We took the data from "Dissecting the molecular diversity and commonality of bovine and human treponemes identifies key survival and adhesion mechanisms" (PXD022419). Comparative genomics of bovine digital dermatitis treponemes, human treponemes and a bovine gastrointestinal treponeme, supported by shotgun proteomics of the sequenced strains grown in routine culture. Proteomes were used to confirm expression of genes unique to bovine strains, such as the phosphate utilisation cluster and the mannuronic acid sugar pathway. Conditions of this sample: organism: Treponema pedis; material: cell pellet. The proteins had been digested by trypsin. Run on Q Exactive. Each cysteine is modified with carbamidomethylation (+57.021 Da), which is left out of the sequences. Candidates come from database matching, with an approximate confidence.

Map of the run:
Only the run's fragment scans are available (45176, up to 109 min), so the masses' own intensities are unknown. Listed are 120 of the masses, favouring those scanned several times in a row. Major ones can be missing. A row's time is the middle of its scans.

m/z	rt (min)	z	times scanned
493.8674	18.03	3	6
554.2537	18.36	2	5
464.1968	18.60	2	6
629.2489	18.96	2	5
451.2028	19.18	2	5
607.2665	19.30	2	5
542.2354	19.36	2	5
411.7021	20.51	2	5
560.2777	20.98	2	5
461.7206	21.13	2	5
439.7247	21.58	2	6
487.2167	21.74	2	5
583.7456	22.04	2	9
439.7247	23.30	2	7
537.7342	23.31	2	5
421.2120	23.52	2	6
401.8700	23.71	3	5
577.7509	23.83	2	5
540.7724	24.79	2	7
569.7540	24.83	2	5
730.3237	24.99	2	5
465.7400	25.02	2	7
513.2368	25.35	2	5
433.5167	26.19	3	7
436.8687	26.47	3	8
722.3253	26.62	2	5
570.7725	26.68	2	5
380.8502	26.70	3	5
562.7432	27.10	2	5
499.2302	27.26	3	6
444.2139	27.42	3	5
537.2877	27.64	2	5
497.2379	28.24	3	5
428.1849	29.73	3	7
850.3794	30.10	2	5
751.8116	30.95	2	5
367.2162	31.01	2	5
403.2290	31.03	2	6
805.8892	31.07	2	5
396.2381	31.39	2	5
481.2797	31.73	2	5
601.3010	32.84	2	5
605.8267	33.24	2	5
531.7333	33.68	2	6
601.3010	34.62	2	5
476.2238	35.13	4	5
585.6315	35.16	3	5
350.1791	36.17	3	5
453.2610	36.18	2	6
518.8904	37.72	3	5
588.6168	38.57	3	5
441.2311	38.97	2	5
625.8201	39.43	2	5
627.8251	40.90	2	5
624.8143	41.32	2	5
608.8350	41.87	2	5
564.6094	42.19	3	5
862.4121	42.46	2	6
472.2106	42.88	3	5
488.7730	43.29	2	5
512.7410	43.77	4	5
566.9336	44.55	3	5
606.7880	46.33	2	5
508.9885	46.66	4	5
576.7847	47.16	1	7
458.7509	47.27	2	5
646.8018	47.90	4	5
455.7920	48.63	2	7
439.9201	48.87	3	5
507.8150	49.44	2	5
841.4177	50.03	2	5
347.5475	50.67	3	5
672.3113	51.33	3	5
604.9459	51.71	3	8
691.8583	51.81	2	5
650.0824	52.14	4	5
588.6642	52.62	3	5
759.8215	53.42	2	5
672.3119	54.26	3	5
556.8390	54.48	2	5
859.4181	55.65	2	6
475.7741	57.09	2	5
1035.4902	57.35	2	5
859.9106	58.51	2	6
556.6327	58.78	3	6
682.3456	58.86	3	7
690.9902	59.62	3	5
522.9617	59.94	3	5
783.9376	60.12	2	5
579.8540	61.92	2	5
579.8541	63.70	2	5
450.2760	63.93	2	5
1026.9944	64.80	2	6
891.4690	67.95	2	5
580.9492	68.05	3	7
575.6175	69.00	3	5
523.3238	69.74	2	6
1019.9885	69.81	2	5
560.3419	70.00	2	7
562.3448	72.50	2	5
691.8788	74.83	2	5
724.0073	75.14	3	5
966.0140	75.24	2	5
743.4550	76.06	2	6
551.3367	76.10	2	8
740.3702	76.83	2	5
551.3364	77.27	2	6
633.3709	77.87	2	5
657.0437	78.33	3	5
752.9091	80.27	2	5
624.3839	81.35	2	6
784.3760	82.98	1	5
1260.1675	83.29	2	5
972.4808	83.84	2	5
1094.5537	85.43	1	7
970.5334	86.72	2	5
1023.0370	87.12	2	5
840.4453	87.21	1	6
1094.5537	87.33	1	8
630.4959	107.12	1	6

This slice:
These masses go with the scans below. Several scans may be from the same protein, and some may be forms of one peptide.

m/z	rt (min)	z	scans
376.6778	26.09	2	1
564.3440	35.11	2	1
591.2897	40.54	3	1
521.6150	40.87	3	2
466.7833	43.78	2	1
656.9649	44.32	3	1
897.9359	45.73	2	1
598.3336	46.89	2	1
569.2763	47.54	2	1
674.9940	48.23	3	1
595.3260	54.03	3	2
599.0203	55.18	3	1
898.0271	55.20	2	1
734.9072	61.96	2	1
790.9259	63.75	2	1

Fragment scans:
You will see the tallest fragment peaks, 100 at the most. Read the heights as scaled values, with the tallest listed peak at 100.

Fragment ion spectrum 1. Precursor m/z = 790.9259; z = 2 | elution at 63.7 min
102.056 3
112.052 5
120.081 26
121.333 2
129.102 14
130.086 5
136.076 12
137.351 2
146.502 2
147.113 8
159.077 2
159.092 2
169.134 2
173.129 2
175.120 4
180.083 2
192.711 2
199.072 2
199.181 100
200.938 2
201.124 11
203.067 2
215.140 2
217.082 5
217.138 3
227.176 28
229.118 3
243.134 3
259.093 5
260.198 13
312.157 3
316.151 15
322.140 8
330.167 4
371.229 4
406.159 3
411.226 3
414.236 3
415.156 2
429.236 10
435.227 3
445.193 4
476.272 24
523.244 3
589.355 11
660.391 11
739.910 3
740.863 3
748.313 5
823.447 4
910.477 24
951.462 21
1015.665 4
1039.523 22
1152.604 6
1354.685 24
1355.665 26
ID: IISDLESYALSELK - confident
Protein: Cysteine desulfurase (TPE_0457, S5ZY64, Treponema pedis)
Labelled peaks: 102.056 imm(E); 129.102 y1-H2O; 130.086 y1-NH3; 136.076 imm(Y); 147.113 y1; 173.129 internal-IS-CO; 199.072 internal-ES-H2O; 199.181 a2; 201.124 internal-IS; 203.067 internal-SD; 215.140 internal-LE-CO; 217.082 internal-ES; 227.176 b2; 229.118 internal-DL; 243.134 internal-LE; 260.198 y2; 312.157 internal-LES-H2O; 316.151 internal-ISD; 322.140 internal-SYA; 330.167 internal-LES; 371.229 y3-H2O; 411.226 b4-H2O; 429.236 b4; 435.227 internal-SYAL; 445.193 internal-SDLE; 476.272 y4; 589.355 y5; 660.391 y6; 823.447 y7; 910.477 y8; 1039.523 y9; 1152.604 y10; 1354.685 y12

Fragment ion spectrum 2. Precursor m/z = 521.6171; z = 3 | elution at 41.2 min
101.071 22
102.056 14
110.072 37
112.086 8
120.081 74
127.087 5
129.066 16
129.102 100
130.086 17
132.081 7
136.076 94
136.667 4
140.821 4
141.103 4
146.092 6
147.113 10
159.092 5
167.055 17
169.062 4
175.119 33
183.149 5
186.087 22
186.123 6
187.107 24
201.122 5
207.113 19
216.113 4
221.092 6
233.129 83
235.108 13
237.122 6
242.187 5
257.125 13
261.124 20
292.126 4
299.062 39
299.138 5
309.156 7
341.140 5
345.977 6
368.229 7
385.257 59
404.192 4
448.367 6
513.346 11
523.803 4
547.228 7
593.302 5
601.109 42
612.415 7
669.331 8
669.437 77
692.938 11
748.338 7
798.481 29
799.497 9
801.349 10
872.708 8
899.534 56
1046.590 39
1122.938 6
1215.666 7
ID: PYAGQFTEGVKPLR - confident
Protein: Large ribosomal subunit protein uL3 (rplC, S5ZXC4, Treponema pedis)
Labelled peaks: 101.071 imm(Q); 102.056 imm(E); 112.086 imm(R-NH3); 120.081 imm(F); 129.066 internal-AG; 136.076 imm(Y); 175.119 y1; 186.087 internal-GQ; 207.113 internal-YA-CO; 233.129 a2; 235.108 internal-YA; 257.125 internal-AGQ; 261.124 b2; 292.126 internal-YAG; 368.229 y3-NH3; 385.257 y3; 404.192 internal-AGQF; 513.346 y4; 523.803 y9++; 612.415 y5; 669.437 y6; 748.338 b7-NH3; 798.481 y7; 899.534 y8; 1046.590 y9

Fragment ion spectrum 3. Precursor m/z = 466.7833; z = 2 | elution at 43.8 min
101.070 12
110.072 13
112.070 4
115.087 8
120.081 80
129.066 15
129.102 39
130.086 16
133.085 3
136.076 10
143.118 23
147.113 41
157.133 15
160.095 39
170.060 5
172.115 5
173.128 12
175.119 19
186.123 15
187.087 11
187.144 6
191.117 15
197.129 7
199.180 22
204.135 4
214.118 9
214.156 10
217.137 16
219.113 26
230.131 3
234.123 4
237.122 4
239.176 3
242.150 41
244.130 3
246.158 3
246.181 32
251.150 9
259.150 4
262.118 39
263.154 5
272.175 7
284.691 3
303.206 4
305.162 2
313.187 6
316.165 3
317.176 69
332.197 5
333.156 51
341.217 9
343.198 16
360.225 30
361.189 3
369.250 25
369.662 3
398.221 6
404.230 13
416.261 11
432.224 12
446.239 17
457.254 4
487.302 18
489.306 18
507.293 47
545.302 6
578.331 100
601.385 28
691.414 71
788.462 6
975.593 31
ID: AGIIAFNVK - confident
Protein: Cysteine desulfurase (TPE_0457, S5ZY64, Treponema pedis)
Labelled peaks: 101.070 a2; 120.081 imm(F); 129.066 b2; 129.102 y1-H2O; 130.086 y1-NH3; 147.113 y1; 214.156 a3; 242.150 b3; 246.181 y2; 332.197 internal-IAF; 333.156 internal-AFN; 343.198 y3-NH3; 360.225 y3; 361.189 internal-FNV; 432.224 internal-AFNV; 446.239 internal-IAFN; 507.293 y4; 578.331 y5; 691.414 y6

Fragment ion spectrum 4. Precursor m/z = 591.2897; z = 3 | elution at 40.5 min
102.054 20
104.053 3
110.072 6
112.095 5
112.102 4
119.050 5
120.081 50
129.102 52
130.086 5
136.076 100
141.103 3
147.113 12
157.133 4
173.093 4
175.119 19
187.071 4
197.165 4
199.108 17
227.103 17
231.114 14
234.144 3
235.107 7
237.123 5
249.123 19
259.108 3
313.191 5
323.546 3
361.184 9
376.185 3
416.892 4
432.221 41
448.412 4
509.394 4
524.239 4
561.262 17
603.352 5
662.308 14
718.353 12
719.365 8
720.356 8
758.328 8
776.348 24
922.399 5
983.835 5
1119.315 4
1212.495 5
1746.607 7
ID: KLDFVETYNTEAGER - confident
Protein: Cysteine desulfurase (TPE_0457, S5ZY64, Treponema pedis)
Labelled peaks: 102.054 imm(E); 120.081 imm(F); 136.076 imm(Y); 175.119 y1; 187.071 internal-GE; 361.184 y3; 376.185 internal-LDF; 432.221 y4; 561.262 y5; 603.352 b5; 662.308 y6; 776.348 y7; 922.399 y8-NH3

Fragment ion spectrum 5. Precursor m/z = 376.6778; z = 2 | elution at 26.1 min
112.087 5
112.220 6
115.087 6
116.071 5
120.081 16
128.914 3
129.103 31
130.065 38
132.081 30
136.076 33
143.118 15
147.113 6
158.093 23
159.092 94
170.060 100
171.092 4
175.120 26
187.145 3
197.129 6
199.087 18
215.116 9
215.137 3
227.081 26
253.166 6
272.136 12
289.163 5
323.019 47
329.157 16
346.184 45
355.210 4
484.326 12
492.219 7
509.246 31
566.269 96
ID: WGYGGGR - confident
Protein: Large ribosomal subunit protein uL3 (rplC, S5ZXC4, Treponema pedis)
Labelled peaks: 112.087 imm(R-NH3); 136.076 imm(Y); 158.093 y1-NH3; 159.092 imm(W); 175.120 y1; 215.116 y2-NH3; 272.136 y3-NH3; 289.163 y3; 329.157 y4-NH3; 346.184 y4; 492.219 y5-NH3; 509.246 y5; 566.269 y6

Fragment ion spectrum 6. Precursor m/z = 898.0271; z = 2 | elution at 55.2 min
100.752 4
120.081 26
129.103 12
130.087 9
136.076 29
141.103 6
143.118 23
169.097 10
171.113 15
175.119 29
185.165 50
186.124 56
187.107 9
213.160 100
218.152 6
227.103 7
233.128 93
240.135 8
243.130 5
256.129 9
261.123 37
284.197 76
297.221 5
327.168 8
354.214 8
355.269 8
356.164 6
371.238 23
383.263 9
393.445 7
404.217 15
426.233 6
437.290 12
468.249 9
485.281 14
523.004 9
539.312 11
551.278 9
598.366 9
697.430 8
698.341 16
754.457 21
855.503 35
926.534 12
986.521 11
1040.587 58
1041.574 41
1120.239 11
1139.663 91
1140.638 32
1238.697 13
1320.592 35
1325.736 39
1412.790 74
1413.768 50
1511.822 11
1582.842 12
ID: IVAVSSVVNATGVINPVR - confident
Protein: Cysteine desulfurase (TPE_0457, S5ZY64, Treponema pedis)
Labelled peaks: 143.118 internal-VA-CO; 169.097 internal-VS-H2O; 171.113 internal-VA; 175.119 y1; 185.165 a2; 187.107 internal-VS; 213.160 b2; 284.197 b3; 354.214 y3-NH3; 355.269 a4; 371.238 y3; 383.263 b4; 468.249 y4-NH3; 485.281 y4; 539.312 b6-H2O; 598.366 y5; 697.430 y6; 754.457 y7; 855.503 y8; 926.534 y9; 1040.587 y10; 1041.574 b11; 1139.663 y11; 1238.697 y12; 1325.736 y13; 1412.790 y14

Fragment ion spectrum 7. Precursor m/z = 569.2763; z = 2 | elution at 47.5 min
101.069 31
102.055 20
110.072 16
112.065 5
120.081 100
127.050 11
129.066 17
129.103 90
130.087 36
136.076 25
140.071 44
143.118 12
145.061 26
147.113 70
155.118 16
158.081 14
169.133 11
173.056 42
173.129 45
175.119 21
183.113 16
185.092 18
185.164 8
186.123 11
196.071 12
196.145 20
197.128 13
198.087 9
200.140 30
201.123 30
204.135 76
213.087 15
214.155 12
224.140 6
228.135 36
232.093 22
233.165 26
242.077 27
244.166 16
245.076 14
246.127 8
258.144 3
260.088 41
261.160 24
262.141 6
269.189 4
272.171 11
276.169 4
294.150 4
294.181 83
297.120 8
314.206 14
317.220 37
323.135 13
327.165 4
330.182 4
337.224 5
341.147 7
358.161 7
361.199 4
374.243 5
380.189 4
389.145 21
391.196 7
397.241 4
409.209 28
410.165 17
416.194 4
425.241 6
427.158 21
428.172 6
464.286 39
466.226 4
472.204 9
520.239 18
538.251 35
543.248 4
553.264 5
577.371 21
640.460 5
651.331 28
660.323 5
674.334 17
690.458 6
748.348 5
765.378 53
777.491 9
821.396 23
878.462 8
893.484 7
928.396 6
ID: DGSLNIEDFK - confident
Protein: Cysteine desulfurase (TPE_0457, S5ZY64, Treponema pedis)
Labelled peaks: 102.055 imm(E); 120.081 imm(F); 129.103 y1-H2O; 130.087 y1-NH3; 145.061 a2; 147.113 y1; 173.056 b2; 232.093 a3; 242.077 b3-H2O; 258.144 internal-GSL; 260.088 b3; 276.169 y2-H2O; 294.181 y2; 358.161 internal-IED; 391.196 y3-H2O; 409.209 y3; 472.204 internal-NIED; 520.239 y4-H2O; 538.251 y4; 651.331 y5; 748.348 y6-NH3; 765.378 y6; 878.462 y7

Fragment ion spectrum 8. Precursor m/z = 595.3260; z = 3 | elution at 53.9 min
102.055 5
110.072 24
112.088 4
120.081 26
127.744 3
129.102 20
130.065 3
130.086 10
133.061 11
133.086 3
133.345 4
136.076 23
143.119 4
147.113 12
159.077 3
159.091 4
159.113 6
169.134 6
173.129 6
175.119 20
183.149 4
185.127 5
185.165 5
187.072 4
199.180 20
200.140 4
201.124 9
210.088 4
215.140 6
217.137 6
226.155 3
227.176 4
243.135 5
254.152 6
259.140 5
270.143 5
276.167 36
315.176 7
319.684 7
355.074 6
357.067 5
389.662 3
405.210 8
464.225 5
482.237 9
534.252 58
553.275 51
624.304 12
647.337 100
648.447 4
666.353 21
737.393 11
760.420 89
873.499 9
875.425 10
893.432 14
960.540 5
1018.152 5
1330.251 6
ID: GSHSLAIASSILIEETR - confident
Protein: Cysteine desulfurase (TPE_0457, S5ZY64, Treponema pedis)
Labelled peaks: 102.055 imm(E); 110.072 imm(H); 112.088 imm(R-NH3); 159.077 internal-AS; 173.129 internal-SL-CO; 175.119 y1; 185.127 internal-LA; 199.180 internal-IL-CO; 201.124 internal-SL; 215.140 internal-IE-CO; 227.176 internal-IL; 243.135 internal-IE; 259.140 y2-NH3; 276.167 y2; 405.210 y3; 464.225 b5-H2O; 482.237 b5; 534.252 y4; 553.275 b6; 647.337 y5; 666.353 b7; 737.393 b8; 760.420 y6; 873.499 y7; 960.540 y8

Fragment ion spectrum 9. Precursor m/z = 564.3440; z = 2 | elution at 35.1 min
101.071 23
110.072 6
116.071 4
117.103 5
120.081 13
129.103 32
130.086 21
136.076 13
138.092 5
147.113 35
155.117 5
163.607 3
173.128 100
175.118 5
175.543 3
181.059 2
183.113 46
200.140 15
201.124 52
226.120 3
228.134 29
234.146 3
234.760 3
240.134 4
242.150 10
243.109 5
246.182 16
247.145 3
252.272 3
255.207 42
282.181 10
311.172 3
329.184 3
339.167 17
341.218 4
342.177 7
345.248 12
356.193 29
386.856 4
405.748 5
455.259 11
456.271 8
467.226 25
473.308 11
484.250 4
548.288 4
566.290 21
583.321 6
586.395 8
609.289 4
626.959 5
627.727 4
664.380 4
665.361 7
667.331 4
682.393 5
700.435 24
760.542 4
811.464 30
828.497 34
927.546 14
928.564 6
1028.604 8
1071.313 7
ID: VTVQNLQVVK - confident
Protein: Large ribosomal subunit protein uL3 (rplC, S5ZXC4, Treponema pedis)
Labelled peaks: 101.071 imm(Q); 129.103 y1-H2O; 130.086 y1-NH3; 147.113 y1; 173.128 a2; 183.113 b2-H2O; 200.140 internal-VQ-CO; 201.124 b2; 228.134 internal-VQ; 242.150 internal-LQ; 243.109 internal-QN; 246.182 y2; 282.181 b3-H2O; 311.172 internal-TVQ-H2O; 329.184 internal-TVQ; 341.218 internal-LQV; 342.177 internal-VQN; 345.248 y3; 356.193 internal-QNL; 455.259 internal-VQNL; 473.308 y4; 484.250 internal-QNLQ; 586.395 y5; 700.435 y6; 811.464 y7-NH3; 828.497 y7; 927.546 y8; 1028.604 y9

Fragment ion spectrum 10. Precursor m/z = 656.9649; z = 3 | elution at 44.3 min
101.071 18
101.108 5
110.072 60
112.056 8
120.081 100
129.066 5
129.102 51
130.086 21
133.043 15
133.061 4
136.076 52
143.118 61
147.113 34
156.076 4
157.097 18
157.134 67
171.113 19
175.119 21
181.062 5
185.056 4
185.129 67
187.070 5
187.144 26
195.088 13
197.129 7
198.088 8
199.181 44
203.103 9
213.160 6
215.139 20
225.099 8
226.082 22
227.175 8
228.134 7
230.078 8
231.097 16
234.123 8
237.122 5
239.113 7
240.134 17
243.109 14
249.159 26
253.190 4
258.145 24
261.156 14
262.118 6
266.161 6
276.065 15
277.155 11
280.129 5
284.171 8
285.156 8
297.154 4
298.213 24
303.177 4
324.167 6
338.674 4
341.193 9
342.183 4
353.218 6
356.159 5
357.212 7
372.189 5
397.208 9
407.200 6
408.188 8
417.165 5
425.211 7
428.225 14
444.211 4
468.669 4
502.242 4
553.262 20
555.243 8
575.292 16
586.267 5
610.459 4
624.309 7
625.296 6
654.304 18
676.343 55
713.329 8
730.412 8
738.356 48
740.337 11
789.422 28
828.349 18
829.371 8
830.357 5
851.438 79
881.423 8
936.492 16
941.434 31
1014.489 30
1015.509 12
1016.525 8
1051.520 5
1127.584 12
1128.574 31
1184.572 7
ID: QNVTEADCDFLTFSGHK - confident
Protein: Cysteine desulfurase (TPE_0457, S5ZY64, Treponema pedis)
Labelled peaks: 101.071 a1; 101.108 imm(K); 110.072 imm(H); 120.081 imm(F); 129.102 y1-H2O; 130.086 y1-NH3; 133.043 imm(C(cam)); 147.113 y1; 225.099 b2-H2O; 226.082 b2-NH3; 243.109 b2; 266.161 y2-H2O; 284.171 y2; 324.167 b3-H2O; 338.674 y6++; 341.193 y3; 425.211 b4-H2O; 428.225 y4; 444.211 internal-NVTE; 555.243 b5-NH3; 575.292 y5; 625.296 b6-H2O; 676.343 y6; 789.422 y7; 936.492 y8; 1051.520 y9
Probably co-isolated: AILYLNTGYQR, charge 2, m/z 656.36; its peaks: 175.119 y1; 185.129 b2; 298.213 b3; 303.177 y2; 624.309 y5; 738.356 y6; 851.438 y7; 1127.584 y9

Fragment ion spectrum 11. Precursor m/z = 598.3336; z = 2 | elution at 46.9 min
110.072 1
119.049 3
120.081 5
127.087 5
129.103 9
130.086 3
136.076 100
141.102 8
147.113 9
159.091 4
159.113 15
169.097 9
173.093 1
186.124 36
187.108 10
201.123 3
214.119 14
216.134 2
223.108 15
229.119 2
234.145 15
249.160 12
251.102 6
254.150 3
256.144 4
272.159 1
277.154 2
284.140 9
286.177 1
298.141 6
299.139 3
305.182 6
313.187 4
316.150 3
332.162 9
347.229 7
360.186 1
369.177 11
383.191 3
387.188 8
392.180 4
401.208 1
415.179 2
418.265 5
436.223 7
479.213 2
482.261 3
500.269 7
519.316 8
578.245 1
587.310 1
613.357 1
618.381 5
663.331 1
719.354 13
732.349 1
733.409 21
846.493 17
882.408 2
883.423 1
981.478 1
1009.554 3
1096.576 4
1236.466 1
ID: VSYLDVTAISK - confident
Protein: Large ribosomal subunit protein uL3 (rplC, S5ZXC4, Treponema pedis)
Labelled peaks: 129.103 y1-H2O; 130.086 y1-NH3; 136.076 imm(Y); 147.113 y1; 159.113 a2; 169.097 b2-H2O; 173.093 internal-TA; 187.108 b2; 201.123 internal-VT; 216.134 y2-H2O; 223.108 internal-SY-CO; 229.119 internal-LD; 234.145 y2; 249.160 internal-YL-CO; 251.102 internal-SY; 254.150 internal-VTA-H2O; 272.159 internal-VTA; 277.154 internal-YL; 286.177 internal-TAI; 298.141 internal-DVT-H2O; 316.150 internal-DVT; 332.162 b3-H2O; 347.229 y3; 387.188 internal-DVTA; 392.180 internal-YLD; 418.265 y4; 479.213 internal-SYLD; 519.316 y5; 618.381 y6; 733.409 y7; 846.493 y8; 1009.554 y9; 1096.576 y10
Probably co-isolated: NVVYPWMSAK, charge 2, m/z 597.80; its peaks: 214.119 b2; 305.182 y3; 313.187 b3; 436.223 y4; 719.354 y6

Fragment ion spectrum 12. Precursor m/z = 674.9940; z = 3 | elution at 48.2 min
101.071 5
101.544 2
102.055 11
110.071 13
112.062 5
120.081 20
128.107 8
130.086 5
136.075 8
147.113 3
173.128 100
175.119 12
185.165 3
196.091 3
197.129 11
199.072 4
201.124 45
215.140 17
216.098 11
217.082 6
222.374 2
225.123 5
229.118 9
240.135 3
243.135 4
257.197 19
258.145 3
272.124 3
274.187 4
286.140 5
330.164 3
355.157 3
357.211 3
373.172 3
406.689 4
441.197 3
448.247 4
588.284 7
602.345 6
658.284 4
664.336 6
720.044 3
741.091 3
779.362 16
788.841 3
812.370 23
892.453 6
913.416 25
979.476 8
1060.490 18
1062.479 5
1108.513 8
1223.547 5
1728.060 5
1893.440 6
ID: TVIDGVTNYFTHSNGNAGR - probable
Protein: Cysteine desulfurase (TPE_0457, S5ZY64, Treponema pedis)
Labelled peaks: 110.071 imm(H); 120.081 imm(F); 136.075 imm(Y); 173.128 a2; 175.119 y1; 201.124 b2; 216.098 internal-TN; 229.118 internal-ID; 240.135 internal-GVT-H2O; 258.145 internal-GVT; 272.124 internal-DGV; 286.140 internal-IDG; 373.172 internal-DGVT; 406.689 y8++; 588.284 y6; 658.284 y7-NH3; 812.370 y8; 913.416 y9; 1060.490 y10; 1223.547 y11
Probably co-isolated: ELESLDFNEVR, charge 2, m/z 675.83; its peaks: 243.135 b2; 274.187 y2; 664.336 y5; 779.362 y6; 892.453 y7; 979.476 y8

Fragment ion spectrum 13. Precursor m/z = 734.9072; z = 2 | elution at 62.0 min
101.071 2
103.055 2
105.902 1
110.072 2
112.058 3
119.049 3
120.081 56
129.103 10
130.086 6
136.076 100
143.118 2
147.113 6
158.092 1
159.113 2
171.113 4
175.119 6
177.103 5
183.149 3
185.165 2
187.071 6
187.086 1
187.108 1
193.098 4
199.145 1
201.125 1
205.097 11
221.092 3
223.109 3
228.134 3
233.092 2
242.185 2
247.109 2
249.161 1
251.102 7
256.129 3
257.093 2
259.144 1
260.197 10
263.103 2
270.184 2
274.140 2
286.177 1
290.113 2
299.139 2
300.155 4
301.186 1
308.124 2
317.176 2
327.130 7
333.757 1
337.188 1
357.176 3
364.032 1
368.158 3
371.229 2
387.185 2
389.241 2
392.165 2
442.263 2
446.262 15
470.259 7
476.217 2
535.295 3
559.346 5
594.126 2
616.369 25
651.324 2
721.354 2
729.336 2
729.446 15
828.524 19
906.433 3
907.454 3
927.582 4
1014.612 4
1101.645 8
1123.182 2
ID: FGYSSVVLGLGELK - confident
Protein: Large ribosomal subunit protein uL3 (rplC, S5ZXC4, Treponema pedis)
Labelled peaks: 120.081 imm(F); 129.103 y1-H2O; 130.086 y1-NH3; 136.076 imm(Y); 143.118 internal-LG-CO; 147.113 y1; 159.113 internal-SV-CO; 171.113 internal-LG; 177.103 a2; 187.071 internal-GE; 187.086 b2-H2O; 187.108 internal-SV; 193.098 internal-GY-CO; 199.145 internal-VV; 205.097 b2; 221.092 internal-GY; 223.109 internal-YS-CO; 228.134 internal-GLG; 233.092 internal-YS-H2O; 242.185 y2-H2O; 251.102 internal-YS; 256.129 internal-SSV-H2O; 260.197 y2; 270.184 internal-VLG; 274.140 internal-SSV; 286.177 internal-SVV; 290.113 internal-GYS-H2O; 300.155 internal-LGE; 308.124 internal-GYS; 357.176 internal-GLGE; 368.158 b3; 371.229 y3-H2O; 389.241 y3; 446.262 y4; 559.346 y5; 616.369 y6; 729.446 y7; 828.524 y8; 927.582 y9; 1014.612 y10; 1101.645 y11

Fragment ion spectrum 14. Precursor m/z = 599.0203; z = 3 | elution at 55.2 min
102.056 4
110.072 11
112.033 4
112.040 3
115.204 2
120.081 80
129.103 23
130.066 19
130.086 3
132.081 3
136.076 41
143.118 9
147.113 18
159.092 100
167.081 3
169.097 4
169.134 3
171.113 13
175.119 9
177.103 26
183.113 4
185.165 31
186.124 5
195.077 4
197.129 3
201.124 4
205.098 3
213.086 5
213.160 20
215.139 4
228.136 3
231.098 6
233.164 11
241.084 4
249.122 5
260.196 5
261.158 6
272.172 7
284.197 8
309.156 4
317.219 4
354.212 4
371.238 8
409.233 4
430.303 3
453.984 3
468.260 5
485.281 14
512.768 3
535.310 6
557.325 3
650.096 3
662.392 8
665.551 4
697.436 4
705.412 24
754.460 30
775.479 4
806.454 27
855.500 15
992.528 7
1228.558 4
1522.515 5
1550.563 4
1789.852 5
The same neutral mass as scan 6, in a different charge state and at about the same time. The peaks in common include scan 6's b2, b3, y1, y3, y4, y6, y7 and y8.
ID: IVAVSSVVNATGVINPVR - confident
Protein: Cysteine desulfurase (TPE_0457, S5ZY64, Treponema pedis)
Labelled peaks: 175.119 y1; 185.165 a2; 186.124 y3++; 213.160 b2; 284.197 b3; 354.212 y3-NH3; 371.238 y3; 468.260 y4-NH3; 485.281 y4; 557.325 b6; 697.436 y6; 754.460 y7; 855.500 y8

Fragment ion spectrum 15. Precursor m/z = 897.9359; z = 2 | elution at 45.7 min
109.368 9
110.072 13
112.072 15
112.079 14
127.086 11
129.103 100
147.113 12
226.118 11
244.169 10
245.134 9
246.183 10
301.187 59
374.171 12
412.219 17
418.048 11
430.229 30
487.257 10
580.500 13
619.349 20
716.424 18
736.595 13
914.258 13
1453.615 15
ID: no peptide assigned

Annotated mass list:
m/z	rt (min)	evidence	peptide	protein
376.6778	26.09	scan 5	WGYGGGR	rplC
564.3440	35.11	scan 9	VTVQNLQVVK	rplC
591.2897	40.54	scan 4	KLDFVETYNTEAGER	Cysteine desulfurase (S5ZY64)
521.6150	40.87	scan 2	PYAGQFTEGVKPLR	rplC
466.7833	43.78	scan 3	AGIIAFNVK	Cysteine desulfurase (S5ZY64)
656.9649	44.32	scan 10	QNVTEADCDFLTFSGHK	Cysteine desulfurase (S5ZY64)
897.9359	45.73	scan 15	not assigned	-
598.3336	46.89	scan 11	VSYLDVTAISK	rplC
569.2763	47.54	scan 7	DGSLNIEDFK	Cysteine desulfurase (S5ZY64)
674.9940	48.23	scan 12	TVIDGVTNYFTHSNGNAGR	Cysteine desulfurase (S5ZY64)
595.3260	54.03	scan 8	GSHSLAIASSILIEETR	Cysteine desulfurase (S5ZY64)
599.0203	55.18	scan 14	IVAVSSVVNATGVINPVR	Cysteine desulfurase (S5ZY64)
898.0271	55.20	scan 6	IVAVSSVVNATGVINPVR	Cysteine desulfurase (S5ZY64)
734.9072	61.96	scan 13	FGYSSVVLGLGELK	rplC
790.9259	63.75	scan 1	IISDLESYALSELK	Cysteine desulfurase (S5ZY64)

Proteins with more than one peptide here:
- Scans 1, 3, 4, 6, 7, 8, 10, 12 and 14: 8 peptides of Cysteine desulfurase (TPE_0457, S5ZY64, Treponema pedis). These scans cover residues 29-64, 140-149, 158-175, 201-217 and 295-332 of its 400 residues.
- Scans 2, 5, 9, 11 and 13: 5 peptides of Large ribosomal subunit protein uL3 (rplC, S5ZXC4, Treponema pedis). These scans cover residues 43-56, 63-76, 102-112, 123-129 and 167-176 of its 208 residues.